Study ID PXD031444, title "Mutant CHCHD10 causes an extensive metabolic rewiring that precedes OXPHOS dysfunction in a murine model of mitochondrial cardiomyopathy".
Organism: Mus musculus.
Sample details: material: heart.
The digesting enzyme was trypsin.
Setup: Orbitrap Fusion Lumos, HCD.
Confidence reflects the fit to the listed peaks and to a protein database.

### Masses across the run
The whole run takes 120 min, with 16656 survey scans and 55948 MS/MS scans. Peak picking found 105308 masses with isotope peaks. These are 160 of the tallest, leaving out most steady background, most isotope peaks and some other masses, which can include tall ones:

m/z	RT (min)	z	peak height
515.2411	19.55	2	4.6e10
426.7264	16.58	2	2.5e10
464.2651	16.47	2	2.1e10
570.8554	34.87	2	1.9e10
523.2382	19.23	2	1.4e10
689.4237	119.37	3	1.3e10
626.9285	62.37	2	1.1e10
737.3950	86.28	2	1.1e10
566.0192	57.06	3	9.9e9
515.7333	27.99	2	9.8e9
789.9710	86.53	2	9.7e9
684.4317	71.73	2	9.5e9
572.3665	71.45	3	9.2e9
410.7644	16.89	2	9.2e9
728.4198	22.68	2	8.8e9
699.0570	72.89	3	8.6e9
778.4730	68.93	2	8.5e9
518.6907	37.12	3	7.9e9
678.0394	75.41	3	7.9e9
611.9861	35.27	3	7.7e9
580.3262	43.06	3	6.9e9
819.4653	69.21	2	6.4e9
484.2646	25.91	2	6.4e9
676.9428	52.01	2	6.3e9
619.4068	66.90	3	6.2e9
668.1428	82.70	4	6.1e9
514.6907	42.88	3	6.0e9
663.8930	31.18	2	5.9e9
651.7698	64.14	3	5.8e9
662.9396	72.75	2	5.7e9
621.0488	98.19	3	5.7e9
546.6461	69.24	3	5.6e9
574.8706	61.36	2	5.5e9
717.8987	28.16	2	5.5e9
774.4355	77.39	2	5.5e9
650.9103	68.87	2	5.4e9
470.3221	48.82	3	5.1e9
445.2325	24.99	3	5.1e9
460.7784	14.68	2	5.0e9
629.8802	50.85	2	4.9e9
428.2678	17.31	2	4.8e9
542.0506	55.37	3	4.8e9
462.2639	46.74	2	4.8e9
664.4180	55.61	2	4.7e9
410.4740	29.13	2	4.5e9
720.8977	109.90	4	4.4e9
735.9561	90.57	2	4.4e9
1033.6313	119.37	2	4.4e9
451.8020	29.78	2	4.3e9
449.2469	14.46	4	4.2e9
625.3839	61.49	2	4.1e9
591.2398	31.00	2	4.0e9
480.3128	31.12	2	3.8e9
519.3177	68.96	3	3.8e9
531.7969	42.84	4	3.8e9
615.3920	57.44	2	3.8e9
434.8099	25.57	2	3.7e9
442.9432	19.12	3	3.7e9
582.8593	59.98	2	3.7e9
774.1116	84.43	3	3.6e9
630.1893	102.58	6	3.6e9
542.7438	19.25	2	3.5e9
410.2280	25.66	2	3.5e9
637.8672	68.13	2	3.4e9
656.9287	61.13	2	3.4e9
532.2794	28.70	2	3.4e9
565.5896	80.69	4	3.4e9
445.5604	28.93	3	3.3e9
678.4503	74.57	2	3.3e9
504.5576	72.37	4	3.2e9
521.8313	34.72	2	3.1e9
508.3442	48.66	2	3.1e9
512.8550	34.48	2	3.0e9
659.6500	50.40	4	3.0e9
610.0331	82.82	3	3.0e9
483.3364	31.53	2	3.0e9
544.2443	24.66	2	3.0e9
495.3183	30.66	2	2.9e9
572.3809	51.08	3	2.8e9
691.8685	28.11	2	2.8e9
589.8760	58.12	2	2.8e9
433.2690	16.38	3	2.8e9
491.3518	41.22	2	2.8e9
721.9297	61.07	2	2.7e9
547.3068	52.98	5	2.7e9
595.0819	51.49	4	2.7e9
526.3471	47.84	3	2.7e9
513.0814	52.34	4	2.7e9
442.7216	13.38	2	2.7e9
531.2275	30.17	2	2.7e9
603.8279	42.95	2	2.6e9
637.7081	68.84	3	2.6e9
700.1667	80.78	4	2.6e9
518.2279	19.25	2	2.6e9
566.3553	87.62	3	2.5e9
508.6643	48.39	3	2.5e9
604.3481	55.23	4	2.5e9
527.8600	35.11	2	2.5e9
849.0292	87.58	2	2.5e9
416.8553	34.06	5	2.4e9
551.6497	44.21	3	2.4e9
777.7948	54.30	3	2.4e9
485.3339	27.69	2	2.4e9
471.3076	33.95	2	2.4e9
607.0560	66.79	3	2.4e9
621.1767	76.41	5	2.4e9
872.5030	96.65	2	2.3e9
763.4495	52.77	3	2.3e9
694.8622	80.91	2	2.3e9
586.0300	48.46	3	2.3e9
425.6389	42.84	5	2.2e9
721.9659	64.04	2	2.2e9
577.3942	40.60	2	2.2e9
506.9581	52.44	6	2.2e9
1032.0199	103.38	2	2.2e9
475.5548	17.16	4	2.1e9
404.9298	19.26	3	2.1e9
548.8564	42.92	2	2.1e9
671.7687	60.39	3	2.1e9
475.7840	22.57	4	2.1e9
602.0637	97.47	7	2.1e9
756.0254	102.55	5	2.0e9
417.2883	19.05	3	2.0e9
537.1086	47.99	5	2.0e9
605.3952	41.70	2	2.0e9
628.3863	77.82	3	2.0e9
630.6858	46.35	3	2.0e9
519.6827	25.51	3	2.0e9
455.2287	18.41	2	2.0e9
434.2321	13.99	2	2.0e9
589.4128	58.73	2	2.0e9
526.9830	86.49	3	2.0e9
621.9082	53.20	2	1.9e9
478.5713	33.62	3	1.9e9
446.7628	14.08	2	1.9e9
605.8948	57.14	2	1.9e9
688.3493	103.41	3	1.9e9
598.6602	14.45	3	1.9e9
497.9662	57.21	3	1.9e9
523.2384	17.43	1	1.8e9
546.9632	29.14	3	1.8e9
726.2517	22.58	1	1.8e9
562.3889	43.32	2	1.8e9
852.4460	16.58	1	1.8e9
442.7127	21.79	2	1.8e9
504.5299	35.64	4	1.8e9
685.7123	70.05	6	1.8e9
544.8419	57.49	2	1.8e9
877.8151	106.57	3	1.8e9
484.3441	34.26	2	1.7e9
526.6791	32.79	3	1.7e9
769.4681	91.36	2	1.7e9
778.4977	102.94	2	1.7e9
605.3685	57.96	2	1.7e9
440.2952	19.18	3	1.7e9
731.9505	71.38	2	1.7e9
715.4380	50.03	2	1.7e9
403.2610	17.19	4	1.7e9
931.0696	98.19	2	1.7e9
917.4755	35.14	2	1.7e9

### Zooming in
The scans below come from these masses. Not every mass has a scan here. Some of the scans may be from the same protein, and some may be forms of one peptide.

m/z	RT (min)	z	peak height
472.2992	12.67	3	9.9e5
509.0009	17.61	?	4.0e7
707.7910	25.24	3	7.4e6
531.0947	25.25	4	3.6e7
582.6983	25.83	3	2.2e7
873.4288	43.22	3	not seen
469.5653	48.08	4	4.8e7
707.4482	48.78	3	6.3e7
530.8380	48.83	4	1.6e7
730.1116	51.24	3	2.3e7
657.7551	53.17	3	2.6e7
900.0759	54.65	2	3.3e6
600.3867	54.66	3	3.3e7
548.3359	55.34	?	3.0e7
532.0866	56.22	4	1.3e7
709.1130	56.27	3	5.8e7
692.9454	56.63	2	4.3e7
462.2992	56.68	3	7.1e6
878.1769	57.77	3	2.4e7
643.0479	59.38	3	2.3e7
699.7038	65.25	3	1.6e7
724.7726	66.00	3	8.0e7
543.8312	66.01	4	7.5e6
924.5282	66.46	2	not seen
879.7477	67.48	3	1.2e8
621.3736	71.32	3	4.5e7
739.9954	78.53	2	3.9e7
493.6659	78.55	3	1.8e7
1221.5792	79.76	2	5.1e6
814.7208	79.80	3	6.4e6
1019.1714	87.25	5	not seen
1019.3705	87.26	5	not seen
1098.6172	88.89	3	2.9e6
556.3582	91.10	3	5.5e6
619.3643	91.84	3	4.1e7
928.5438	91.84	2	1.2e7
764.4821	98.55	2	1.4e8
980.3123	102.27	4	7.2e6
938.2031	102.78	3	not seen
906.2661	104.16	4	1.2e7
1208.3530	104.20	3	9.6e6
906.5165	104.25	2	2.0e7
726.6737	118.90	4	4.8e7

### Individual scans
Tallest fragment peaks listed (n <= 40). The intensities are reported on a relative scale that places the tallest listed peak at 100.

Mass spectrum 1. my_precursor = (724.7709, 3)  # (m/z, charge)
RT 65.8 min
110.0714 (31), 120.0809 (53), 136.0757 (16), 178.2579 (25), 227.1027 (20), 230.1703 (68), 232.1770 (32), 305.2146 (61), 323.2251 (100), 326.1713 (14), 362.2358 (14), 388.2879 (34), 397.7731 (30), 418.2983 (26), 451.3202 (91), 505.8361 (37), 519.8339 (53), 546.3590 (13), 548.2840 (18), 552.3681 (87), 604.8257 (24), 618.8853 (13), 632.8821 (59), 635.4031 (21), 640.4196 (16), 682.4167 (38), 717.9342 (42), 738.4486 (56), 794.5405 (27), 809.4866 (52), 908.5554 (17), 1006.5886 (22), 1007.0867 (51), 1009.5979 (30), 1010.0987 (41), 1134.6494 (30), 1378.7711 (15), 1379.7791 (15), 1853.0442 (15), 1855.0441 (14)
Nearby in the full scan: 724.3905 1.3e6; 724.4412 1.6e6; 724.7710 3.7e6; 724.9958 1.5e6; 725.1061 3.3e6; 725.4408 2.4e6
Annotated peaks:
451.3202	y1
552.3681	y2
738.4486	y3
809.4866	y4
908.5554	y5
1134.6494	y7
1378.7711	y9
362.2358	b1
794.5405	b2
397.7731	b2++
519.8339	b4++
632.8821	b6++
682.4167	b7++
717.9342	b8++
227.1027	PE internal
326.1713	PEV internal
120.0809	Imm-F
305.2146	intact tag
1379.7791	y9 iso1
Proposed sequence: [+304.2071]-GK[+304.2071]PFPEVAWTK[+304.2071] - 99%

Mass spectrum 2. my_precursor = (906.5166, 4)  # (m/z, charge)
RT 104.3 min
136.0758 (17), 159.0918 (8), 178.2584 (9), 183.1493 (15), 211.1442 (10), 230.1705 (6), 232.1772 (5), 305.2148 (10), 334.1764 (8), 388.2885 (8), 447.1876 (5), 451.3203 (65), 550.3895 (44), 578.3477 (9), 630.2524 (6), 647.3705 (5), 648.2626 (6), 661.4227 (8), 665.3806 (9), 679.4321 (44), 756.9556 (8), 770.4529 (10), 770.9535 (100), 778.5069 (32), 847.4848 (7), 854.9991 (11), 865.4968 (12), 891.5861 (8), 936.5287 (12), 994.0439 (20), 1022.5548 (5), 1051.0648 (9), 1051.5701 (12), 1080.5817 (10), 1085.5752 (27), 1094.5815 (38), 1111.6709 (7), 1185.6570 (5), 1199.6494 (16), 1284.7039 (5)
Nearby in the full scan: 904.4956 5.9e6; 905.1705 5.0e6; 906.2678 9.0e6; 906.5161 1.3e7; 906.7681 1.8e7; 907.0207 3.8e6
Annotated peaks:
451.3203	y1
550.3895	y2
679.4321	y3
778.5069	y4
891.5861	y5
1111.6709	y7
578.3477	b3
665.3806	b4
865.4968	b6
1051.5701	b7
770.9535	b9++
854.9991	b11++
936.5287	b12++
994.0439	b13++
1022.5548	b14++
1051.0648	b15++
1094.5815	b16++
1199.6494	b18++
1284.7039	b20++
661.4227	y3-H2O
647.3705	b4-H2O
847.4848	b6-H2O
1085.5752	b16-H2O++
183.1493	PI-CO internal
211.1442	PI internal
334.1764	IGY internal
447.1876	PAYD internal
136.0758	Imm-Y
159.0918	Imm-W
305.2148	intact tag
Proposed sequence: [+304.2071]-SSVSLSWGK[+304.2071]PAYDGGSPIIGYLVEVK[+304.2071] picked at isotope +1 - 99%

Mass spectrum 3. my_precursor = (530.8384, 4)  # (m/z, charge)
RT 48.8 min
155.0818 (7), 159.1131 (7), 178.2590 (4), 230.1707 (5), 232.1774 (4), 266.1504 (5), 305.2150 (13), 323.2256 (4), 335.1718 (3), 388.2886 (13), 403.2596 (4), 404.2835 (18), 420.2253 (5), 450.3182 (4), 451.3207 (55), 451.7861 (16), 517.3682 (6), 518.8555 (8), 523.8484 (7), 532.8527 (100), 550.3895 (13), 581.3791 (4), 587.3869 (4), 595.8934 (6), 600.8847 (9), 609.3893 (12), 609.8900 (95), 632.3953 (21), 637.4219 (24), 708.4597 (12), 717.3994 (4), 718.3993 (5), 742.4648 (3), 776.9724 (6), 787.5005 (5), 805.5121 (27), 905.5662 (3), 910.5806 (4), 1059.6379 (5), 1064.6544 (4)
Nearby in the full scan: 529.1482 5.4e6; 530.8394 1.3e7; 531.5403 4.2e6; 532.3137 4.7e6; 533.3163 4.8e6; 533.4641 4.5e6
Annotated peaks:
451.3207	y1
550.3895	y2
637.4219	y3
708.4597	y4
805.5121	y5
403.2596	y5++
451.7861	y6++
404.2835	b1
517.3682	b2
632.3953	b3
532.8527	b4++
581.3791	b5++
609.8900	b6++
742.4648	b9++
787.5005	y5-H2O
523.8484	b4-H2O++
600.8847	b6-H2O++
776.9724	b10-H2O++
155.0818	PG internal
266.1504	PPA internal
420.2253	PGPPA internal
587.3869	K[+304.2071]PG internal
305.2150	intact tag
Proposed sequence: [+304.2071]-VLDK[+304.2071]PGPPASVK[+304.2071] - 99%

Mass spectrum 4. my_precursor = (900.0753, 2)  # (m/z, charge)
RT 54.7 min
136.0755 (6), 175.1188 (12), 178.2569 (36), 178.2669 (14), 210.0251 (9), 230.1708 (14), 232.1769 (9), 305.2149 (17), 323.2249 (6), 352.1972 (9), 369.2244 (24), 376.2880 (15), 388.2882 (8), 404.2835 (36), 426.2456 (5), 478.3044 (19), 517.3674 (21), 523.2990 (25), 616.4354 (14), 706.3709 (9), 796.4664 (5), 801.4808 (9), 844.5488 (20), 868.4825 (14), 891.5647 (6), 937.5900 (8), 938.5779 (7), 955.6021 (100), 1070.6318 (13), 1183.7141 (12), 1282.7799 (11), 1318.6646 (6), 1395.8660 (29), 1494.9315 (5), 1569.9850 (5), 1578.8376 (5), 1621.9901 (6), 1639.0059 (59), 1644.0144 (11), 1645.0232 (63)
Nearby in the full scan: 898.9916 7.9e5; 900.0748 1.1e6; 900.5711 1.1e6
Annotated peaks:
175.1188	y1
369.2244	y3
426.2456	y4
523.2990	y5
955.6021	y6
478.3044	y6++
1070.6318	y7
1183.7141	y8
1282.7799	y9
1395.8660	y10
404.2835	b1
517.3674	b2
616.4354	b3
844.5488	b5
352.1972	y3-NH3
938.5779	y6-NH3
376.2880	a1
891.5647	prec-NH3++
305.2149	intact tag
Proposed sequence: [+304.2071]-VLVLDK[+304.2071]PGPPR - 99%

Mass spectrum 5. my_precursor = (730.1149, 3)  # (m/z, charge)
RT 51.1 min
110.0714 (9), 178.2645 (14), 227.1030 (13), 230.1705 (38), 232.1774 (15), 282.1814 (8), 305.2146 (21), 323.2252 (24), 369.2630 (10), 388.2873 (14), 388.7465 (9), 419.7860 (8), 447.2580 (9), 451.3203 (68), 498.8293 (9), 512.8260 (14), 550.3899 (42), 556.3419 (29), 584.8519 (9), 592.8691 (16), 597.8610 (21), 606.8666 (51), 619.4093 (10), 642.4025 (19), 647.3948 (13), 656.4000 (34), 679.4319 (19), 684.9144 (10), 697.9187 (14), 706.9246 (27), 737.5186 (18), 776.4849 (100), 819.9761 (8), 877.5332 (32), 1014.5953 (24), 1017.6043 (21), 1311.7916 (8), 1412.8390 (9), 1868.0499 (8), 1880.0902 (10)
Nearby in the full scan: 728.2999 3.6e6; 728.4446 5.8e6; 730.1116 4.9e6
Annotated peaks:
451.3203	y1
550.3899	y2
679.4319	y3
776.4849	y4
388.7465	y4++
877.5332	y5
737.5186	b1
369.2630	b1++
419.7860	b2++
512.8260	b3++
556.3419	b4++
606.8666	b5++
1311.7916	b6
656.4000	b6++
1412.8390	b7
706.9246	b7++
819.9761	b9++
597.8610	b5-H2O++
647.3948	b6-H2O++
697.9187	b7-H2O++
227.1030	PE internal
305.2146	intact tag
Proposed sequence: [+304.2071]-K[+304.2071]TWSTVTPEVK[+304.2071] - 99%

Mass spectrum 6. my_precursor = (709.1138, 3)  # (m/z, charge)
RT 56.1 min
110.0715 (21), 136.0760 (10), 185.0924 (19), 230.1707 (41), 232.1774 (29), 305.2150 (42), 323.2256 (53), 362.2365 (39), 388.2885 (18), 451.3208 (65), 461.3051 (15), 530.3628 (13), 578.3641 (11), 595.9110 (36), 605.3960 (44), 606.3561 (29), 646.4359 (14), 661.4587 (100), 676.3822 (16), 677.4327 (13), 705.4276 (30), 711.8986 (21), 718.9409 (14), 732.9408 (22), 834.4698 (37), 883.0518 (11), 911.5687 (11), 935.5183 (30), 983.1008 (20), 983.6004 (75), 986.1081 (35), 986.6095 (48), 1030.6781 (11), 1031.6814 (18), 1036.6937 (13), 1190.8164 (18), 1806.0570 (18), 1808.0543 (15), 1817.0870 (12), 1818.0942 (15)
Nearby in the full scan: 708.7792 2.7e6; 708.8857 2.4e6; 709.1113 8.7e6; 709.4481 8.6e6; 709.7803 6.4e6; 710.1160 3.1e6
Annotated peaks:
451.3208	y1
661.4587	y3
1190.8164	y5
595.9110	y5++
646.4359	y6++
362.2365	b1
606.3561	b3
705.4276	b4
834.4698	b5
935.5183	b6
732.9408	b8++
578.3641	a3
677.4327	a4
305.2150	intact tag
Proposed sequence: [+304.2071]-GPFVETPK[+304.2071]PIK[+304.2071] - 99%

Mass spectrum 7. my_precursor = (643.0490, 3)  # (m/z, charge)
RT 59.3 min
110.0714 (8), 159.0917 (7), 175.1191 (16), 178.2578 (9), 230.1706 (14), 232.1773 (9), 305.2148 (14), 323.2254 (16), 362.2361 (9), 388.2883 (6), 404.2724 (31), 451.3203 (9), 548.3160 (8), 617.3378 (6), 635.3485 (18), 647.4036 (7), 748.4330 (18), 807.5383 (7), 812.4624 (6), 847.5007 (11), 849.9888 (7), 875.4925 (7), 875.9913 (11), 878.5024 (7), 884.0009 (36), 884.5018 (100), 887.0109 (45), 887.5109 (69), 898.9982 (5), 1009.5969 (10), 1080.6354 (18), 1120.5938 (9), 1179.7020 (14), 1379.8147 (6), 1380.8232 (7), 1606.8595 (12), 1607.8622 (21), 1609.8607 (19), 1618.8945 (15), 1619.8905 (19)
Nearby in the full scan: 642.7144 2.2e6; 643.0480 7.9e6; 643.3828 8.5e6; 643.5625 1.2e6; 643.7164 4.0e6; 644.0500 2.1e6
Annotated peaks:
175.1191	y1
807.5383	y4
404.2724	y4++
1009.5969	y6
1080.6354	y7
1179.7020	y8
1379.8147	y10
362.2361	b1
548.3160	b2
635.3485	b3
748.4330	b4
847.5007	b5
1120.5938	b8
617.3378	b3-H2O
159.0917	Imm-W
305.2148	intact tag
1380.8232	y10 iso1
Proposed sequence: [+304.2071]-GWSIVASDVTK[+304.2071]R - 99%

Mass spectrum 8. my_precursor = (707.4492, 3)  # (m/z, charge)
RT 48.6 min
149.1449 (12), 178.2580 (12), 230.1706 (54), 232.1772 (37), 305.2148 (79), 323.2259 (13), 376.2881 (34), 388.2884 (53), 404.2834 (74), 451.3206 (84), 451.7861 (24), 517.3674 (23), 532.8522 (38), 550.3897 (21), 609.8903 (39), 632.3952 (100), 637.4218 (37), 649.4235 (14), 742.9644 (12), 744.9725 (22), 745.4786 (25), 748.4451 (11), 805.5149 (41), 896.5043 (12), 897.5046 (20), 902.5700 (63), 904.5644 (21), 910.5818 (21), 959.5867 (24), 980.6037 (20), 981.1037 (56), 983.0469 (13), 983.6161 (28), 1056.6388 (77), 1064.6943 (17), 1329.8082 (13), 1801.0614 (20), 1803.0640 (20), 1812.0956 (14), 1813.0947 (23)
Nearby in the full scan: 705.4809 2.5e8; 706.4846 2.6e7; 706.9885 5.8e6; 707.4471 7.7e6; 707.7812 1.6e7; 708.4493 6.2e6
Same neutral mass as scan 3, in a different charge state and at about the same time. Recurring here: that scan's b3, b4++, b6++, y1, y2, y3, y5 and y6++.
Annotated peaks:
451.3206	y1
550.3897	y2
637.4218	y3
805.5149	y5
902.5700	y6
451.7861	y6++
959.5867	y7
1056.6388	y8
744.9725	y9++
404.2834	b1
517.3674	b2
632.3952	b3
1064.6943	b4
532.8522	b4++
609.8903	b6++
376.2881	a1
305.2148	intact tag
745.4786	y9++ iso1
Proposed sequence: [+304.2071]-VLDK[+304.2071]PGPPASVK[+304.2071] - 99%

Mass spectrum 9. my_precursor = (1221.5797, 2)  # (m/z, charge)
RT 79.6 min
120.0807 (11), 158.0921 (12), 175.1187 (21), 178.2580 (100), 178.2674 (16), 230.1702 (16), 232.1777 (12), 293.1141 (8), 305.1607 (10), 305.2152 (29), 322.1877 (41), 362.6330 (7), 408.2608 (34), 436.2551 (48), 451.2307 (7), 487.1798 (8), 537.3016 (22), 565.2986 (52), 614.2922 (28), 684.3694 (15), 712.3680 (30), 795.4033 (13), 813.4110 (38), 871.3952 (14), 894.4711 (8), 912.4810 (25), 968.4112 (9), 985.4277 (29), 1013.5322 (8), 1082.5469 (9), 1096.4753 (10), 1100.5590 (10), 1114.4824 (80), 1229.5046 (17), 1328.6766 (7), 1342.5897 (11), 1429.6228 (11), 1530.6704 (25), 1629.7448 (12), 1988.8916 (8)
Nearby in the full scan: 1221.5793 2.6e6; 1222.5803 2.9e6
Annotated peaks:
175.1187	y1
322.1877	y2
451.2307	y3
614.2922	y4
871.3952	y6
985.4277	y7
1114.4824	y8
1229.5046	y9
1342.5897	y10
1429.6228	y11
1530.6704	y12
1629.7448	y13
436.2551	b1
565.2986	b2
712.3680	b3
813.4110	b4
912.4810	b5
1013.5322	b6
1100.5590	b7
1328.6766	b9
158.0921	y1-NH3
305.1607	y2-NH3
968.4112	y7-NH3
1096.4753	y8-H2O
1988.8916	y16-H2O
795.4033	b4-H2O
894.4711	b5-H2O
1082.5469	b7-H2O
408.2608	a1
537.3016	a2
684.3694	a3
293.1141	EY internal
487.1798	DENQ internal
120.0807	Imm-F
305.2152	intact tag
Proposed sequence: [+304.2071]-MEFTVTSLDENQEYEFR - 99%

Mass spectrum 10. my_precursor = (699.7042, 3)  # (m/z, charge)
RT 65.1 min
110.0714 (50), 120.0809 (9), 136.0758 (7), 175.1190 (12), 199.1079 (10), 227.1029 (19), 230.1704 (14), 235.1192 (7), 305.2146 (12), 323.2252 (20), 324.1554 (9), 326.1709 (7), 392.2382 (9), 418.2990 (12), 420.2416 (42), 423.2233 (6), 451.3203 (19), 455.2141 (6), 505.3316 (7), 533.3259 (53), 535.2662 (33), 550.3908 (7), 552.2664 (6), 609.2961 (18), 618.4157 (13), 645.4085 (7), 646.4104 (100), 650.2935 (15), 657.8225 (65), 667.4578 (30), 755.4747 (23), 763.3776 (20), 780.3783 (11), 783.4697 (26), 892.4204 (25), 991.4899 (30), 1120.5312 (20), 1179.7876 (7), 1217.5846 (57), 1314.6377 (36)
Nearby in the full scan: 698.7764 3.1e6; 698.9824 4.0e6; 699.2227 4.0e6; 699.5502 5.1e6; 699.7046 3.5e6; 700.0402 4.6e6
Annotated peaks:
175.1190	y1
535.2662	y4
650.2935	y5
763.3776	y6
892.4204	y7
991.4899	y8
1120.5312	y9
1217.5846	y10
609.2961	y10++
1314.6377	y11
657.8225	y11++
420.2416	b1
533.3259	b2
646.4104	b3
783.4697	b4
392.2382	b4++
505.3316	a2
618.4157	a3
755.4747	a4
199.1079	PE-CO internal
227.1029	PE internal
235.1192	HP internal
324.1554	PPE internal
326.1709	PEV internal
423.2233	PPEV internal
455.2141	PEVE internal
552.2664	PPEVE internal
110.0714	Imm-H
305.2146	intact tag
Proposed sequence: [+304.2071]-DILHPPEVELDVTC[+57.0215]R - 99%

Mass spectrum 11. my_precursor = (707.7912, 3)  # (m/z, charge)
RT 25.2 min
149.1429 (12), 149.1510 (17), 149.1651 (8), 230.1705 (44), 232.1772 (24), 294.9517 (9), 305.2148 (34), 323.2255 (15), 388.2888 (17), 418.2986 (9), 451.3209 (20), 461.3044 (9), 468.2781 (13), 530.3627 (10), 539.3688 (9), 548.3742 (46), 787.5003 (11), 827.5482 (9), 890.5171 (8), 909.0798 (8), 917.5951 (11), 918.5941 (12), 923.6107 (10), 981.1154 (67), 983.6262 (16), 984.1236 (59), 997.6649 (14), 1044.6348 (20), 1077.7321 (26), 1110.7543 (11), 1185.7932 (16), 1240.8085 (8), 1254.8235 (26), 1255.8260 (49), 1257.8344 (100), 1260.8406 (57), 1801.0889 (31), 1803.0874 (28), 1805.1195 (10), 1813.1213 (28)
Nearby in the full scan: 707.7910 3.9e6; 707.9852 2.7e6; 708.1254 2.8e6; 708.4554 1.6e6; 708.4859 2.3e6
Annotated peaks:
451.3209	y1
548.3742	y2
1077.7321	y4
539.3688	y4++
827.5482	y7++
468.2781	b1
1044.6348	b4
787.5003	b6++
530.3627	y2-H2O
305.2148	intact tag
Proposed sequence: [+304.2071]-YSGK[+304.2071]PK[+304.2071]PK[+304.2071] - 99%

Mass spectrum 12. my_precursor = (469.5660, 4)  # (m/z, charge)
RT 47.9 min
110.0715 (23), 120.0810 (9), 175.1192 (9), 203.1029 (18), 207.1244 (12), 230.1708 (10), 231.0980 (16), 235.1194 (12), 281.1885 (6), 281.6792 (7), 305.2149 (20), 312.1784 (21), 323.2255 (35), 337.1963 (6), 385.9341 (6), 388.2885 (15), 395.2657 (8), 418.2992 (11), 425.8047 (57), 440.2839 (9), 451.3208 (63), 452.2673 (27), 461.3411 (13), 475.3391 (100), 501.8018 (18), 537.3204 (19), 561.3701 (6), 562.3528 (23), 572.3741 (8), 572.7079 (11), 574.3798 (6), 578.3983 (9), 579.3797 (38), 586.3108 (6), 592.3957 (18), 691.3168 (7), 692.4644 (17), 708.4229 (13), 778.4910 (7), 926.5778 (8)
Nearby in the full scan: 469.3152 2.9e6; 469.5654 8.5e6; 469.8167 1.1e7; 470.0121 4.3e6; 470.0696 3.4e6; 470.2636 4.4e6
Annotated peaks:
451.3208	y1
579.3797	y2
692.4644	y3
926.5778	y5
418.2992	b1
425.8047	b2++
475.3391	b3++
592.3957	b5++
395.2657	b5+++
561.3701	y2-H2O
562.3528	y2-NH3
281.6792	y2-NH3++
207.1244	PH-CO internal
235.1194	PH internal
110.0715	Imm-H
305.2149	intact tag
Proposed sequence: [+304.2071]-LK[+304.2071]VPHLQK[+304.2071] - 99%

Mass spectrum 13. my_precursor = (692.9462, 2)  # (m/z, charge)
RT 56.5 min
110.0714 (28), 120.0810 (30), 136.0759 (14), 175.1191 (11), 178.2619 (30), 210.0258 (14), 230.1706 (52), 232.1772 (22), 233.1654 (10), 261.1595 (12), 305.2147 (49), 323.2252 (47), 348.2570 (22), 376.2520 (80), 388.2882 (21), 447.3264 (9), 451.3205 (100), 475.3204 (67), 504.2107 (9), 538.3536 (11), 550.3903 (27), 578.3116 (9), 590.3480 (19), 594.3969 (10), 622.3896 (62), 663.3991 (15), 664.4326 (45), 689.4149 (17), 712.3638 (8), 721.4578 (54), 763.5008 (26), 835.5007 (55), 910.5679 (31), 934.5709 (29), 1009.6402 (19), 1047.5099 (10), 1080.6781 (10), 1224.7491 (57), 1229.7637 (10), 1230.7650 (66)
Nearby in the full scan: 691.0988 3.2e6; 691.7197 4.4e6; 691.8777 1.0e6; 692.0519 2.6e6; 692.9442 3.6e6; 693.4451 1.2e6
Annotated peaks:
451.3205	y1
550.3903	y2
664.4326	y3
763.5008	y4
910.5679	y5
1009.6402	y6
376.2520	b1
475.3204	b2
622.3896	b3
721.4578	b4
835.5007	b5
934.5709	b6
348.2570	a1
447.3264	a2
594.3969	a3
120.0810	Imm-F
305.2147	intact tag
Proposed sequence: [+304.2071]-AVFVNVK[+304.2071] - 99%

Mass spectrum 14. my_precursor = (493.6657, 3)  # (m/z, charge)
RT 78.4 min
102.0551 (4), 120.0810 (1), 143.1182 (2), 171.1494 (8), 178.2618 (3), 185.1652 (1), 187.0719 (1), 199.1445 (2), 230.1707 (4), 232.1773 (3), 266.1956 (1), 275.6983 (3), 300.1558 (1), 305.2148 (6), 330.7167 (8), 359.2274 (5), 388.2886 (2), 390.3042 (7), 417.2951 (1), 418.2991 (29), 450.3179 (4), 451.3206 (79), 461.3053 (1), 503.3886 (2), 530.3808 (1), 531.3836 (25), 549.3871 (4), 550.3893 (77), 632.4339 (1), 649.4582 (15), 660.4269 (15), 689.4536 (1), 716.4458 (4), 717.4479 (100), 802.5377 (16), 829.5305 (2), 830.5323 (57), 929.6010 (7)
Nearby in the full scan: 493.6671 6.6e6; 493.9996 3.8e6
Annotated peaks:
451.3206	y1
550.3893	y2
275.6983	y2++
649.4582	y3
418.2991	b1
531.3836	b2
660.4269	b3
717.4479	b4
830.5323	b5
929.6010	b6
802.5377	y5-NH3
390.3042	a1
503.3886	a2
632.4339	a3
689.4536	a4
171.1494	VV-CO internal
187.0719	EG internal
199.1445	VV internal
300.1558	IEG internal
102.0551	Imm-E
305.2148	intact tag
Proposed sequence: [+304.2071]-LIEGLVVK[+304.2071] - 99%

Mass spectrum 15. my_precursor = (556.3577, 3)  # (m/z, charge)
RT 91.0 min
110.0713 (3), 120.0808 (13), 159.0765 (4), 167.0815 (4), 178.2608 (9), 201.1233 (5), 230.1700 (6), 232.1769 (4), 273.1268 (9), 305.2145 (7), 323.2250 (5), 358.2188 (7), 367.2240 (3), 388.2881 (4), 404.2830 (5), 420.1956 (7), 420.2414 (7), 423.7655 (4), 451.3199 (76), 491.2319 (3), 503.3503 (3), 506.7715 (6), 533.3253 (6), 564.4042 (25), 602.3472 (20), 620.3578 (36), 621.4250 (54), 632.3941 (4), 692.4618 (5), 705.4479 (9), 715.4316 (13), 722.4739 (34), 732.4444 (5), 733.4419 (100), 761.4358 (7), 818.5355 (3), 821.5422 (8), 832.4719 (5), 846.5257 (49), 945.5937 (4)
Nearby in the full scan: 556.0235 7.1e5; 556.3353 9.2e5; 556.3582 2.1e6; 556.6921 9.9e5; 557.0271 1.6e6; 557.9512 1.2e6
Annotated peaks:
451.3199	y1
564.4042	y2
621.4250	y3
722.4739	y4
821.5422	y5
420.2414	b1
533.3253	b2
620.3578	b3
733.4419	b4
846.5257	b5
945.5937	b6
705.4479	y4-NH3
602.3472	b3-H2O
715.4316	b4-H2O
818.5355	a5
159.0765	TG internal
201.1233	LS internal
305.2145	intact tag
Proposed sequence: [+304.2071]-DLSLIVTGLK[+304.2071] - 99%

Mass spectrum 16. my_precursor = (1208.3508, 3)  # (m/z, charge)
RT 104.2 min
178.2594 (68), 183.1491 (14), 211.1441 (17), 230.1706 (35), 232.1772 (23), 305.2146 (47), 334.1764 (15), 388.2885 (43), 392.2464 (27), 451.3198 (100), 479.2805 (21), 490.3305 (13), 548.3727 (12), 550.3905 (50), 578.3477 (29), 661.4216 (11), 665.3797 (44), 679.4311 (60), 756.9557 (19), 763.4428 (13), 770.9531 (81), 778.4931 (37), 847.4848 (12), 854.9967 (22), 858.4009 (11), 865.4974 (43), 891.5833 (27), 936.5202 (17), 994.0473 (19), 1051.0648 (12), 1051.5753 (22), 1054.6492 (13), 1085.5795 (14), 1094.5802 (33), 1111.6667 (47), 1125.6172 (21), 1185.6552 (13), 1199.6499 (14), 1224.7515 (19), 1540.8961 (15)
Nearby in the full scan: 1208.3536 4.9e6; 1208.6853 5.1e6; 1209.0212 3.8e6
Annotated peaks:
451.3198	y1
550.3905	y2
679.4311	y3
778.4931	y4
891.5833	y5
1054.6492	y6
1111.6667	y7
1224.7515	y8
392.2464	b1
479.2805	b2
578.3477	b3
665.3797	b4
865.4974	b6
1051.5753	b7
1540.8961	b9
770.9531	b9++
854.9967	b11++
994.0473	b13++
1051.0648	b15++
1094.5802	b16++
1199.6499	b18++
661.4216	y3-H2O
847.4848	b6-H2O
1085.5795	b16-H2O++
183.1491	PI-CO internal
211.1441	PI internal
334.1764	IGY internal
490.3305	GK[+304.2071] internal
763.4428	SWGK[+304.2071] internal
305.2146	intact tag
Proposed sequence: [+304.2071]-SSVSLSWGK[+304.2071]PAYDGGSPIIGYLVEVK[+304.2071] picked at isotope +1 - 99%

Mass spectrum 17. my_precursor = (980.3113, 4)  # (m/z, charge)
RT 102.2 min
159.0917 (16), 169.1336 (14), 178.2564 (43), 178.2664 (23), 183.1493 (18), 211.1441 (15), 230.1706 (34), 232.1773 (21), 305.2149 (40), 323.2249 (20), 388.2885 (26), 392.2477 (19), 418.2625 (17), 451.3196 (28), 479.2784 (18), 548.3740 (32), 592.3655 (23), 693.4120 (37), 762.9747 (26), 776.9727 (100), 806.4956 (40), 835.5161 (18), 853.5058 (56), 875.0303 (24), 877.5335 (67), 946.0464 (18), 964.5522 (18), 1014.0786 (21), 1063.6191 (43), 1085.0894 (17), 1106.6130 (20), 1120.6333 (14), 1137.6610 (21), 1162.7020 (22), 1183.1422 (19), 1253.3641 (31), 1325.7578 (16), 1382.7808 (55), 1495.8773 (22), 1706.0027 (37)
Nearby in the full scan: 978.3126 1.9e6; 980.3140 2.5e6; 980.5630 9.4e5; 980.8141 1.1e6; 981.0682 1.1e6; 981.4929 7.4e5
Annotated peaks:
451.3196	y1
548.3740	y2
835.5161	y4
418.2625	y4++
964.5522	y5
1162.7020	y7
1325.7578	y8
1382.7808	y9
1495.8773	y10
1706.0027	y12
853.5058	y12++
946.0464	y15++
1085.0894	y17++
1183.1422	y19++
392.2477	b1
479.2784	b2
592.3655	b3
693.4120	b4
806.4956	b5
877.5335	b6
1063.6191	b7
1120.6333	b8
776.9727	b9++
875.0303	b11++
1014.0786	b13++
1106.6130	b16++
183.1493	PI-CO internal
211.1441	PI internal
159.0917	Imm-W
305.2149	intact tag
Proposed sequence: [+304.2071]-SSITLAWGK[+304.2071]PVYDGGAPIIGYVVEMRPK[+304.2071] picked at isotope +1 - 99%

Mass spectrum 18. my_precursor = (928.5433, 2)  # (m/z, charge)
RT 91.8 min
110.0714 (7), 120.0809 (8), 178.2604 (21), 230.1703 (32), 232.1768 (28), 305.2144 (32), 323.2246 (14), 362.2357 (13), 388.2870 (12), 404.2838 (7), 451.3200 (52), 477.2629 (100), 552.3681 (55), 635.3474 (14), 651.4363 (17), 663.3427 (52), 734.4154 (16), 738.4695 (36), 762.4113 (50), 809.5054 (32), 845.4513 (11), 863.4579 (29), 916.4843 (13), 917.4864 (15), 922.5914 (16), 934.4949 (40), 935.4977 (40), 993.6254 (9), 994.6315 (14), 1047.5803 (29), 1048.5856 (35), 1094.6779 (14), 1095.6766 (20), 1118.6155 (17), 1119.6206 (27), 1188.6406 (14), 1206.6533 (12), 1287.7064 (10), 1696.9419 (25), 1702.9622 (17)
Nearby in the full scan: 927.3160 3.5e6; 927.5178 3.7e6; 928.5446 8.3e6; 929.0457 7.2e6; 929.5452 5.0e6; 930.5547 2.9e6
Annotated peaks:
451.3200	y1
552.3681	y2
651.4363	y3
738.4695	y4
809.5054	y5
922.5914	y6
993.6254	y7
1094.6779	y8
362.2357	b1
477.2629	b2
663.3427	b3
762.4113	b4
863.4579	b5
934.4949	b6
1047.5803	b7
1118.6155	b8
845.4513	b5-H2O
916.4843	b6-H2O
635.3474	a3
734.4154	a4
305.2144	intact tag
935.4977	b6 iso1
1048.5856	b7 iso1
Proposed sequence: [+304.2071]-GDWVTALASVTK[+304.2071] - 99%

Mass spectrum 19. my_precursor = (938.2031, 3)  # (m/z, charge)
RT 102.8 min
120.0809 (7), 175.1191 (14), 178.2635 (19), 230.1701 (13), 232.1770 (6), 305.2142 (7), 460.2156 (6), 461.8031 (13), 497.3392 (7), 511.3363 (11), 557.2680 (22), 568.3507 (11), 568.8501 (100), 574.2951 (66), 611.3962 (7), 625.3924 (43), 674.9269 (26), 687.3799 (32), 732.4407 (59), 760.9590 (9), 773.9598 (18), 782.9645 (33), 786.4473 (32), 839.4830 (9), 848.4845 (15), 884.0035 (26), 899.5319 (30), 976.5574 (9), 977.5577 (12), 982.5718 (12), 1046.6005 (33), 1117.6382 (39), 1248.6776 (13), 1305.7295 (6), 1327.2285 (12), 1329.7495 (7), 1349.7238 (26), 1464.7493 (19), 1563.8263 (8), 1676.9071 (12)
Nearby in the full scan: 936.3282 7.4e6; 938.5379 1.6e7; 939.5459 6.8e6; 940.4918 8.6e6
Annotated peaks:
175.1191	y1
574.2951	y5
687.3799	y6
786.4473	y7
899.5319	y8
1046.6005	y9
1117.6382	y10
1248.6776	y11
1349.7238	y12
1464.7493	y13
1563.8263	y14
1676.9071	y15
461.8031	b3++
511.3363	b4++
568.8501	b5++
625.3924	b6++
674.9269	b7++
732.4407	b8++
782.9645	b9++
848.4845	b10++
884.0035	b11++
460.2156	y4-NH3
557.2680	y5-NH3
773.9598	b9-H2O++
839.4830	b10-H2O++
120.0809	Imm-F
305.2142	intact tag
Proposed sequence: [+304.2071]-K[+304.2071]GQVDLVDTMAFLVIPNSTR - 99%

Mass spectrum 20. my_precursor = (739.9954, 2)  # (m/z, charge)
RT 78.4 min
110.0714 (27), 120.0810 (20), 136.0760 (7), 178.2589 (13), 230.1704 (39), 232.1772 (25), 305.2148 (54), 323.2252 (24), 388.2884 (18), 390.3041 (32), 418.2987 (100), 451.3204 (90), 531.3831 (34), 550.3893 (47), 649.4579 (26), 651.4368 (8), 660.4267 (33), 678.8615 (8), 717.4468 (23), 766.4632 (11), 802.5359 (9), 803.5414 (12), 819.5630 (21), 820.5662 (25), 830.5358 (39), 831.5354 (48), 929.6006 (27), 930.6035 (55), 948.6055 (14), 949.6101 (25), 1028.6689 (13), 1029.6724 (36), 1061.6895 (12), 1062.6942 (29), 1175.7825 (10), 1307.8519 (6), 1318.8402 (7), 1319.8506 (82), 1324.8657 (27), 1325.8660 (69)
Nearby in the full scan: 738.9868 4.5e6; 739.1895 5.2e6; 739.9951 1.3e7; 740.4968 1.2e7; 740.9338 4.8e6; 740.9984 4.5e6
Same neutral mass as scan 14, at another charge and at about the same time. Shared peaks include that scan's b2, b3, b4, b5, b6, y1, y2 and y3.
Annotated peaks:
451.3204	y1
550.3893	y2
649.4579	y3
819.5630	y5
948.6055	y6
1061.6895	y7
418.2987	b1
531.3831	b2
660.4267	b3
717.4468	b4
830.5358	b5
929.6006	b6
1028.6689	b7
802.5359	y5-NH3
930.6035	y6-H2O
390.3041	a1
305.2148	intact tag
Proposed sequence: [+304.2071]-LIEGLVVK[+304.2071] - 99%

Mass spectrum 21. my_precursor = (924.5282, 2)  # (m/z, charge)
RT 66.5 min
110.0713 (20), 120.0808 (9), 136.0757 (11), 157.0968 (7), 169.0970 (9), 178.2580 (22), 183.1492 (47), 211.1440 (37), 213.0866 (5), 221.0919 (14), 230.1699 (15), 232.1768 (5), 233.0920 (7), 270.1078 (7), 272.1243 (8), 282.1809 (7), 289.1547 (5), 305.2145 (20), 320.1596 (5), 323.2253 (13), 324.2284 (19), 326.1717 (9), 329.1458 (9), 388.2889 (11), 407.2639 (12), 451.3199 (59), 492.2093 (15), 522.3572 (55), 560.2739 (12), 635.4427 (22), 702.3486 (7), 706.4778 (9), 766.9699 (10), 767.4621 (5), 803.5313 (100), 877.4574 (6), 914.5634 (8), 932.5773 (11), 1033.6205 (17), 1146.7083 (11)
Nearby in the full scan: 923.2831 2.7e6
Annotated peaks:
451.3199	y1
522.3572	y2
635.4427	y3
706.4778	y4
803.5313	y5
932.5773	y6
1033.6205	y7
1146.7083	y8
221.0919	b2
320.1596	b3
492.2093	b5
702.3486	b7
914.5634	y6-H2O
157.0968	GV internal
169.0970	PA internal
183.1492	PI-CO internal
211.1440	PI internal
213.0866	DP internal
270.1078	GDP internal
272.1243	VGD internal
282.1809	PAI internal
324.2284	PIL internal
326.1717	DPI internal
329.1458	GVGD internal
136.0757	Imm-Y
305.2145	intact tag
Proposed sequence: YGVGDPILTEPAIAK[+304.2071] - 99%

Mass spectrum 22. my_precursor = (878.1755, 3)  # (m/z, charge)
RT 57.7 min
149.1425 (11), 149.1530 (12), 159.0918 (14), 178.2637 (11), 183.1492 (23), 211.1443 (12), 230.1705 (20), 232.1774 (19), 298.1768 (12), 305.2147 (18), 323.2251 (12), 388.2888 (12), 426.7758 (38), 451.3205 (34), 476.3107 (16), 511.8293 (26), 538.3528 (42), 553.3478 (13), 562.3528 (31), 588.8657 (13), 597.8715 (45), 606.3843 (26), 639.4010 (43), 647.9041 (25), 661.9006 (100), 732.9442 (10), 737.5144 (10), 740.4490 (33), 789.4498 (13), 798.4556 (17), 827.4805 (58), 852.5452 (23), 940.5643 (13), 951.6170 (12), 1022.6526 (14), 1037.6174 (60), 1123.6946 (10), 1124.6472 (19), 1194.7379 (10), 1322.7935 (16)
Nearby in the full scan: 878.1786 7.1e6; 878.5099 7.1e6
Annotated peaks:
451.3205	y1
538.3528	y2
639.4010	y3
740.4490	y4
827.4805	y5
940.5643	y6
1037.6174	y7
1124.6472	y8
737.5144	b1
852.5452	b2
426.7758	b2++
951.6170	b3
476.3107	b3++
1022.6526	b4
511.8293	b4++
1123.6946	b5
562.3528	b5++
1194.7379	b6
597.8715	b6++
1322.7935	b7
661.9006	b7++
798.4556	b9++
553.3478	b5-H2O++
588.8657	b6-H2O++
789.4498	b9-H2O++
183.1492	PL-CO internal
211.1443	PL internal
298.1768	SPL internal
159.0918	Imm-W
305.2147	intact tag
Proposed sequence: [+304.2071]-K[+304.2071]DVATAQWSPLSTTSK[+304.2071] - 99%

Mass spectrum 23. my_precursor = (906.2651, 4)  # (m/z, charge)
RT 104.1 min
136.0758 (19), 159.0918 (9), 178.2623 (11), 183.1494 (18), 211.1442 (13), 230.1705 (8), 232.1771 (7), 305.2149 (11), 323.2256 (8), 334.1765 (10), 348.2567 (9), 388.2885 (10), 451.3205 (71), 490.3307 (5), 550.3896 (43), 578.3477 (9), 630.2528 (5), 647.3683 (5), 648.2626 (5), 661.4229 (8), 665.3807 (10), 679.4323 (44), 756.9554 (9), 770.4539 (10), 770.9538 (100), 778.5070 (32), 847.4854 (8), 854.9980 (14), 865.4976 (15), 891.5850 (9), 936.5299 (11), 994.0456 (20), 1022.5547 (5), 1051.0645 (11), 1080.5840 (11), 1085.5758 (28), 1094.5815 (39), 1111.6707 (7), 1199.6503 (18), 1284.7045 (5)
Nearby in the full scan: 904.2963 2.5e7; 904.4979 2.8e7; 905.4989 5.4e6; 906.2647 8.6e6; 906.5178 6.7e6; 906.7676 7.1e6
Annotated peaks:
451.3205	y1
550.3896	y2
679.4323	y3
778.5070	y4
891.5850	y5
1111.6707	y7
578.3477	b3
665.3807	b4
865.4976	b6
770.9538	b9++
854.9980	b11++
936.5299	b12++
994.0456	b13++
1022.5547	b14++
1051.0645	b15++
1094.5815	b16++
1199.6503	b18++
1284.7045	b20++
661.4229	y3-H2O
647.3683	b4-H2O
847.4854	b6-H2O
1085.5758	b16-H2O++
183.1494	PI-CO internal
211.1442	PI internal
334.1765	IGY internal
490.3307	GK[+304.2071] internal
136.0758	Imm-Y
159.0918	Imm-W
305.2149	intact tag
Proposed sequence: [+304.2071]-SSVSLSWGK[+304.2071]PAYDGGSPIIGYLVEVK[+304.2071] - 99%

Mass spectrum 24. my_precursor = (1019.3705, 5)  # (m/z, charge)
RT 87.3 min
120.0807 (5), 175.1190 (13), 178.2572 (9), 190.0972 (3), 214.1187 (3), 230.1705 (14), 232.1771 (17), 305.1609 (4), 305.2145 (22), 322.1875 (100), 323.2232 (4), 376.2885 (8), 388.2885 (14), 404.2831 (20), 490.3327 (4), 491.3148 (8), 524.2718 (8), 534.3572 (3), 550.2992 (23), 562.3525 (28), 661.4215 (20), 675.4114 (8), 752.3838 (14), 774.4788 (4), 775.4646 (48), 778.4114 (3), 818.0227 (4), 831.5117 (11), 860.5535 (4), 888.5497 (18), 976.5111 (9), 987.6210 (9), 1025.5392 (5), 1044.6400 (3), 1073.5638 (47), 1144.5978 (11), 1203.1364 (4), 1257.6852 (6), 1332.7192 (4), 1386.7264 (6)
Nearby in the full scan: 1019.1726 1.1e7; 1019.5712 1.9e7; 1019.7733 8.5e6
Annotated peaks:
175.1190	y1
322.1875	y2
550.2992	y4
778.4114	y6
976.5111	y8
1073.5638	y9
1144.5978	y10
1257.6852	y11
1386.7264	y12
1203.1364	y18++
404.2831	b1
491.3148	b2
562.3525	b3
661.4215	b4
775.4646	b5
888.5497	b6
987.6210	b7
1044.6400	b8
831.5117	b11++
305.1609	y2-NH3
376.2885	a1
534.3572	a3
860.5535	a6
214.1187	VN internal
490.3327	GK[+304.2071] internal
524.2718	PPTLD internal
675.4114	GQGK[+304.2071] internal
1025.5392	PSFC[+57.0215]TK[+304.2071] internal
120.0807	Imm-F
305.2145	intact tag
Proposed sequence: [+304.2071]-VSAVNIVGQGK[+304.2071]PSFC[+57.0215]TK[+304.2071]PITC[+57.0215]K[+304.2071]DELAPPTLDLDFR picked at isotope +2 - 98%

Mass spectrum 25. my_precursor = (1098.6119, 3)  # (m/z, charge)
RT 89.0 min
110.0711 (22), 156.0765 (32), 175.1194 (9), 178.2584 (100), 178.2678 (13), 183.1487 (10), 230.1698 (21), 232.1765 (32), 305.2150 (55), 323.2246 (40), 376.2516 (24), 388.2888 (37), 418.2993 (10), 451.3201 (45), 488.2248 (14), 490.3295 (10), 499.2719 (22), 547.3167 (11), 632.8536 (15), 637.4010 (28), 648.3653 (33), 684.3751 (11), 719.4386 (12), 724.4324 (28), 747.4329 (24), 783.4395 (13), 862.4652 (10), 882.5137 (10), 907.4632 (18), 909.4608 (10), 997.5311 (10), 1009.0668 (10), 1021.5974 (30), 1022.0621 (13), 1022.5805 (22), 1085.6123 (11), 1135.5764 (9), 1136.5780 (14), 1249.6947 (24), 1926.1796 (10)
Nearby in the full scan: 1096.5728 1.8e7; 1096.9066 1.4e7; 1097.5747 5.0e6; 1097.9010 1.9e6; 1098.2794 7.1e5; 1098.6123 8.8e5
Annotated peaks:
451.3201	y1
637.4010	y2
724.4324	y3
1021.5974	y6
1249.6947	y8
376.2516	b1
648.3653	b4
747.4329	b5
907.4632	b6
1135.5764	b8
1022.0621	b14++
719.4386	a5
305.2150	intact tag
1136.5780	b8 iso1
Proposed sequence: [+304.2071]-AGTNVC[+57.0215]LDATVFGK[+304.2071]PMPTVSWK[+304.2071] picked at isotope +2 - 90%

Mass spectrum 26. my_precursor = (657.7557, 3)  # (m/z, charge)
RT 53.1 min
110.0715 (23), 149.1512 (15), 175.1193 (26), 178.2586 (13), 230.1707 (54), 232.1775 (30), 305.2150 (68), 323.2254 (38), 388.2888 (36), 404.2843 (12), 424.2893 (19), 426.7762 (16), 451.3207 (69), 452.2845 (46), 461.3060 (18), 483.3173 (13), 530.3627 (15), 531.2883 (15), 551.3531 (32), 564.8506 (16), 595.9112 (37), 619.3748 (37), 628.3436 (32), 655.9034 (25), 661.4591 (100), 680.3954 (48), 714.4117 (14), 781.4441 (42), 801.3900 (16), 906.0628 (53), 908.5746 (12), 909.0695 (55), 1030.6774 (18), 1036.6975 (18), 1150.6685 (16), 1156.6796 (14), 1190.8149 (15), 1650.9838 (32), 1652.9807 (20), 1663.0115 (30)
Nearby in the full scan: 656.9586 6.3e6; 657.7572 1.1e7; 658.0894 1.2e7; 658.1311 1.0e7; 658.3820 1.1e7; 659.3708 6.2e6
Against scan 6, this peptide measures about 154.07 Da lighter. Shared peaks include that scan's y1, y3, y5 and y5++. Moved by the same mass, divided by the ion's charge: scan 6's b3 to 452.2845 (b1 here), b4 to 551.3531 (b2 here), b5 to 680.3954 (b3 here), b6 to 781.4441 (b4 here), b8++ to 655.9034 (b6++ here).
Annotated peaks:
451.3207	y1
661.4591	y3
1190.8149	y5
595.9112	y5++
452.2845	b1
551.3531	b2
680.3954	b3
781.4441	b4
655.9034	b6++
424.2893	a1
305.2150	intact tag
Proposed sequence: [+304.2071]-FVETPK[+304.2071]PIK[+304.2071] - 99%

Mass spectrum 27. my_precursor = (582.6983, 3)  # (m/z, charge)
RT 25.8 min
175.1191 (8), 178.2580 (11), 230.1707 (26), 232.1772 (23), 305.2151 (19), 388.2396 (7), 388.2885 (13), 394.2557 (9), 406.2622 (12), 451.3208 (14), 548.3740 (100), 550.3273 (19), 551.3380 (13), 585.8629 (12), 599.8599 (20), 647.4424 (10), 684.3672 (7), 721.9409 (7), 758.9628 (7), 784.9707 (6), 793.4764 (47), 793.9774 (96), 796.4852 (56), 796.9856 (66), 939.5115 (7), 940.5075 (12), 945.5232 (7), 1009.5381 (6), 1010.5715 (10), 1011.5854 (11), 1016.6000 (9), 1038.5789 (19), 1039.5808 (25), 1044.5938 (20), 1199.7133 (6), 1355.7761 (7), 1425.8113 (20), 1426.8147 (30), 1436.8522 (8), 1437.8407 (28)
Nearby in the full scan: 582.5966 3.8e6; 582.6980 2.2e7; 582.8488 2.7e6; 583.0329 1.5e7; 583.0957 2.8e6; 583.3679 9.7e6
Annotated peaks:
451.3208	y1
548.3740	y2
647.4424	y3
406.2622	b1
550.3273	b4++
599.8599	b5++
305.2151	intact tag
Proposed sequence: [+304.2071]-TTC[+57.0215]K[+304.2071]VPK[+304.2071] - 99%

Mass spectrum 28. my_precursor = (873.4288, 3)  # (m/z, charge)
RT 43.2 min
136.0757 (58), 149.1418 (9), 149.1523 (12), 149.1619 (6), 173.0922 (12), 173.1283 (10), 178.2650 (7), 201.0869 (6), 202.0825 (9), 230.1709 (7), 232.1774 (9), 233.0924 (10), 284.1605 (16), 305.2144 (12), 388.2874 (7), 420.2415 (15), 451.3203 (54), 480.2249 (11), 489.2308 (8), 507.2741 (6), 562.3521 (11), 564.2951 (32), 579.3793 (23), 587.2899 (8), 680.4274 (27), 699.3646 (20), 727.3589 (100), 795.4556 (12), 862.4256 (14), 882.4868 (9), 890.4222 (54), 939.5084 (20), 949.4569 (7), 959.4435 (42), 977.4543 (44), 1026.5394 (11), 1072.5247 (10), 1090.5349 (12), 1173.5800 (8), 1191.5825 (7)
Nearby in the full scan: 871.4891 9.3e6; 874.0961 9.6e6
Annotated peaks:
451.3203	y1
579.3793	y2
680.4274	y3
795.4556	y4
882.4868	y5
939.5084	y6
1026.5394	y7
420.2415	b1
507.2741	b2
564.2951	b3
727.3589	b4
890.4222	b5
977.4543	b6
1090.5349	b7
1191.5825	b8
562.3521	y2-NH3
959.4435	b6-H2O
1072.5247	b7-H2O
1173.5800	b8-H2O
699.3646	a4
862.4256	a5
949.4569	a6
173.0922	TA internal
201.0869	AE internal
202.0825	NS internal
136.0757	Imm-Y
305.2144	intact tag
Proposed sequence: [+304.2071]-DSGYYSLTAENSSGSDTQK[+304.2071] - 99%

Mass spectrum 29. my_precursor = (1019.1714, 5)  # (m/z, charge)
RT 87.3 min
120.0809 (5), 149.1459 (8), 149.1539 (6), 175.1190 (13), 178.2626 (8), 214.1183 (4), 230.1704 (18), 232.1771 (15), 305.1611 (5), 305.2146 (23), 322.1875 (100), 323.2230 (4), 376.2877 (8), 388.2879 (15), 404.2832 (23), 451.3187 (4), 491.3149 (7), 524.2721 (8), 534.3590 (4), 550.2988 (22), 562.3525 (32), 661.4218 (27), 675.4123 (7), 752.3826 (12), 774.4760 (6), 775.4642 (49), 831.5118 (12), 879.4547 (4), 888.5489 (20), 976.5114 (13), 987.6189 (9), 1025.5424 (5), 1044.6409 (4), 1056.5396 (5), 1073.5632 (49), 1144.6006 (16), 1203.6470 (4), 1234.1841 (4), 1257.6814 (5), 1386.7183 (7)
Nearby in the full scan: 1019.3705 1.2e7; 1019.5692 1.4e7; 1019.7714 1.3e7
Annotated peaks:
175.1190	y1
322.1875	y2
550.2988	y4
879.4547	y7
976.5114	y8
1073.5632	y9
1144.6006	y10
1257.6814	y11
1386.7183	y12
404.2832	b1
491.3149	b2
562.3525	b3
661.4218	b4
775.4642	b5
888.5489	b6
987.6189	b7
1044.6409	b8
831.5118	b11++
305.1611	y2-NH3
1056.5396	y9-NH3
376.2877	a1
534.3590	a3
214.1183	VN internal
524.2721	PPTLD internal
675.4123	GQGK[+304.2071] internal
1025.5424	PSFC[+57.0215]TK[+304.2071] internal
120.0809	Imm-F
305.2146	intact tag
Proposed sequence: [+304.2071]-VSAVNIVGQGK[+304.2071]PSFC[+57.0215]TK[+304.2071]PITC[+57.0215]K[+304.2071]DELAPPTLDLDFR picked at isotope +1 - 98%

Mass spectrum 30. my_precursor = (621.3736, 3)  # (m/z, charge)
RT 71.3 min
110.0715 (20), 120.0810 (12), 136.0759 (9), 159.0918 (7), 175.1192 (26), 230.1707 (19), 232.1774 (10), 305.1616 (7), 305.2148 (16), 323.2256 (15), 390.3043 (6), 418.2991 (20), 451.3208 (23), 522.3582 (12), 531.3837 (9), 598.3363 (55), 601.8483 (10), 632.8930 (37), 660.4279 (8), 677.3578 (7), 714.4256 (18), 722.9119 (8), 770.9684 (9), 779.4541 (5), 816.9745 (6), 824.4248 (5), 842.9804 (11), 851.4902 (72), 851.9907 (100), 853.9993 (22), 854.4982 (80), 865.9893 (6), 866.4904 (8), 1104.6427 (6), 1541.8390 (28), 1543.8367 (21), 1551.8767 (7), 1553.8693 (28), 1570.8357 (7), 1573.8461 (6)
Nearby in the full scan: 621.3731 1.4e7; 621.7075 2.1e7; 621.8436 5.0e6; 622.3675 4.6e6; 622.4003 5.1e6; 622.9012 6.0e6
Annotated peaks:
175.1192	y1
598.3363	y4
601.8483	y7++
722.9119	y9++
418.2991	b1
531.3837	b2
660.4279	b3
632.8930	b6++
714.4256	b7++
770.9684	b8++
305.1616	y2-NH3
390.3043	a1
120.0810	Imm-F
136.0759	Imm-Y
305.2148	intact tag
Proposed sequence: [+304.2071]-LLEGK[+304.2071]DYIFR - 99%

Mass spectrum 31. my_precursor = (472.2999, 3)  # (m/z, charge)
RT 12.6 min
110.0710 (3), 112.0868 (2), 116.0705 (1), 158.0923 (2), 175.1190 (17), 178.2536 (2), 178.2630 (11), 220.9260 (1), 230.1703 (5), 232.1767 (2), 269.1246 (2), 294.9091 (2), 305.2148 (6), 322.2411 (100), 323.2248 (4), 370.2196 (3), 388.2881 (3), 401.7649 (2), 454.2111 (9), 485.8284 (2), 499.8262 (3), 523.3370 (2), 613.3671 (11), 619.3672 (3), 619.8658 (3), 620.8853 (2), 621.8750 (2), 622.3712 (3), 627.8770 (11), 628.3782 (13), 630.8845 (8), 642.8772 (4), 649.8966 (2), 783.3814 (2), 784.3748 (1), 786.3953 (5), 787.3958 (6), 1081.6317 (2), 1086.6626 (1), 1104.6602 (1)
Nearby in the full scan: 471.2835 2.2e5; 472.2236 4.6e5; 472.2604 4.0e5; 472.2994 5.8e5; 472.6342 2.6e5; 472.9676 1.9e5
Annotated peaks:
175.1190	y1
613.3671	y5
523.3370	y6++
370.2196	b3
401.7649	b4++
499.8262	b6++
620.8853	b8++
158.0923	y1-NH3
649.8966	y8-NH3++
112.0868	Imm-R-NH3
305.2148	intact tag
Proposed sequence: VNRK[+304.2071]PVIER - 98%

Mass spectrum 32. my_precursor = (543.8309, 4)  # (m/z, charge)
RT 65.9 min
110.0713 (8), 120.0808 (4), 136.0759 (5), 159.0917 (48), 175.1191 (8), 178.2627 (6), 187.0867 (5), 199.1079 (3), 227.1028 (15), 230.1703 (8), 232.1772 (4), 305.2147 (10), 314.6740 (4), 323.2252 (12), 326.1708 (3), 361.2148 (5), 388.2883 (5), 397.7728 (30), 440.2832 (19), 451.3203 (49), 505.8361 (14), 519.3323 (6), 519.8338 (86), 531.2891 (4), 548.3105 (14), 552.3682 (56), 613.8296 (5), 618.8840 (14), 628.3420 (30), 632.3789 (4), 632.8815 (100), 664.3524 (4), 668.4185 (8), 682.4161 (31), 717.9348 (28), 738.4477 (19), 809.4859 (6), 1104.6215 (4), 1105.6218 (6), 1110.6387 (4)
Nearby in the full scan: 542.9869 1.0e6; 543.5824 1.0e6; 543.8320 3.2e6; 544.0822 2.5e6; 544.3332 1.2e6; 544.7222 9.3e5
Same neutral mass as scan 1, in a different charge state and at about the same time. Recurring here: that scan's b4++, b6++, b7++, b8++, y1, y2, y3 and y4.
Annotated peaks:
451.3203	y1
552.3682	y2
738.4477	y3
809.4859	y4
397.7728	b2++
519.8338	b4++
632.8815	b6++
682.4161	b7++
717.9348	b8++
361.2148	y3-NH3++
199.1079	PE-CO internal
227.1028	PE internal
326.1708	PEV internal
120.0808	Imm-F
159.0917	Imm-W
305.2147	intact tag
Proposed sequence: [+304.2071]-GK[+304.2071]PFPEVAWTK[+304.2071] - 99%

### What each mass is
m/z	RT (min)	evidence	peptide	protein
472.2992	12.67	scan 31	VNRK[+304.2071]PVIER	Ttn
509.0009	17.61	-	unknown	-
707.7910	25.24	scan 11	[+304.2071]-YSGK[+304.2071]PK[+304.2071]PK[+304.2071]	Ttn
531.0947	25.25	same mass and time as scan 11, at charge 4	[+304.2071]-YSGK[+304.2071]PK[+304.2071]PK[+304.2071]	Ttn
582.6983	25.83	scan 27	[+304.2071]-TTC[+57.0215]K[+304.2071]VPK[+304.2071]	Ttn
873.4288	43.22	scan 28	[+304.2071]-DSGYYSLTAENSSGSDTQK[+304.2071]	Ttn
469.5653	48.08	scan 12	[+304.2071]-LK[+304.2071]VPHLQK[+304.2071]	Ttn
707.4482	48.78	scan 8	[+304.2071]-VLDK[+304.2071]PGPPASVK[+304.2071]	Ttn
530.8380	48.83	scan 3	[+304.2071]-VLDK[+304.2071]PGPPASVK[+304.2071]	Ttn
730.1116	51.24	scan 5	[+304.2071]-K[+304.2071]TWSTVTPEVK[+304.2071]	Ttn
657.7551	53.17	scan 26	[+304.2071]-FVETPK[+304.2071]PIK[+304.2071]	Ttn
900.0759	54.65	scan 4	[+304.2071]-VLVLDK[+304.2071]PGPPR	Ttn
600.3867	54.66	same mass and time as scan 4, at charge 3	[+304.2071]-VLVLDK[+304.2071]PGPPR	Ttn
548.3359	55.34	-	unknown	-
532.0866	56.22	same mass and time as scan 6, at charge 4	[+304.2071]-GPFVETPK[+304.2071]PIK[+304.2071]	Ttn
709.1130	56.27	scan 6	[+304.2071]-GPFVETPK[+304.2071]PIK[+304.2071]	Ttn
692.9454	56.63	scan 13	[+304.2071]-AVFVNVK[+304.2071]	Ttn
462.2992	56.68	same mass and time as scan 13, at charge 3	[+304.2071]-AVFVNVK[+304.2071]	Ttn
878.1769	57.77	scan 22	[+304.2071]-K[+304.2071]DVATAQWSPLSTTSK[+304.2071]	Ttn
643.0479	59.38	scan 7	[+304.2071]-GWSIVASDVTK[+304.2071]R	Ttn
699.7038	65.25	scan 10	[+304.2071]-DILHPPEVELDVTC[+57.0215]R	Ttn
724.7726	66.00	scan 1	[+304.2071]-GK[+304.2071]PFPEVAWTK[+304.2071]	Ttn
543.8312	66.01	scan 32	[+304.2071]-GK[+304.2071]PFPEVAWTK[+304.2071]	Ttn
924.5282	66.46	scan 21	YGVGDPILTEPAIAK[+304.2071]	Ttn
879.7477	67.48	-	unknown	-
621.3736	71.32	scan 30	[+304.2071]-LLEGK[+304.2071]DYIFR	Ttn
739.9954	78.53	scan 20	[+304.2071]-LIEGLVVK[+304.2071]	Ttn
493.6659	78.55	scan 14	[+304.2071]-LIEGLVVK[+304.2071]	Ttn
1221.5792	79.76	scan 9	[+304.2071]-MEFTVTSLDENQEYEFR	Ttn
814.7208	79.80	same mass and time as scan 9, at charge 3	[+304.2071]-MEFTVTSLDENQEYEFR	Ttn
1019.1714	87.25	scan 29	[+304.2071]-VSAVNIVGQGK[+304.2071]PSFC[+57.0215]TK[+304.2071]PITC[+57.0215]K[+304.2071]DELAPPTLDLDFR picked at isotope +1	Ttn
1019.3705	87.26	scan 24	[+304.2071]-VSAVNIVGQGK[+304.2071]PSFC[+57.0215]TK[+304.2071]PITC[+57.0215]K[+304.2071]DELAPPTLDLDFR picked at isotope +2	Ttn
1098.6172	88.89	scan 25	[+304.2071]-AGTNVC[+57.0215]LDATVFGK[+304.2071]PMPTVSWK[+304.2071] picked at isotope +2	Ttn
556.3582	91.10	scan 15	[+304.2071]-DLSLIVTGLK[+304.2071]	Ttn
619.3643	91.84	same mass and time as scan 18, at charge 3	[+304.2071]-GDWVTALASVTK[+304.2071]	Ttn
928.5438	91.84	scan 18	[+304.2071]-GDWVTALASVTK[+304.2071]	Ttn
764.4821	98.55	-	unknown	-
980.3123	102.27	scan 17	[+304.2071]-SSITLAWGK[+304.2071]PVYDGGAPIIGYVVEMRPK[+304.2071] picked at isotope +1	Ttn
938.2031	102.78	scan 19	[+304.2071]-K[+304.2071]GQVDLVDTMAFLVIPNSTR	Ttn
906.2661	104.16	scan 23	[+304.2071]-SSVSLSWGK[+304.2071]PAYDGGSPIIGYLVEVK[+304.2071]	Ttn
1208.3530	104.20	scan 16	[+304.2071]-SSVSLSWGK[+304.2071]PAYDGGSPIIGYLVEVK[+304.2071] picked at isotope +1	Ttn
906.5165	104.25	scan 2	[+304.2071]-SSVSLSWGK[+304.2071]PAYDGGSPIIGYLVEVK[+304.2071] picked at isotope +1	Ttn
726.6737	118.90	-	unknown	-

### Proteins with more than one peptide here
- Scans 1, 2, 3, 4, 5, 6, 7, 8, 9, 10, 11, 12, 13, 14, 15, 16, 17, 18, 19, 20, 21, 22, 23, 24, 25, 26, 27, 28, 29, 30, 31 and 32: 26 peptides of Titin (Ttn, A2ASS6). These scans cover residues 18580-18614, 18631-18638, 18758-18774, 19093-19103, 19138-19153, 19181-19191, 19305-19312, 19452-19459, 19690-19704, 19836-19847, 20016-20026, 20300-20327, 20349-20365, 20440-20459, 20477-20483, 20532-20542, 20644-20653, 20754-20772, 20826-20837, 21098-21119, 21174-21185, 21257-21271, 21326-21334 and 21392-21417 of its 35213 residues.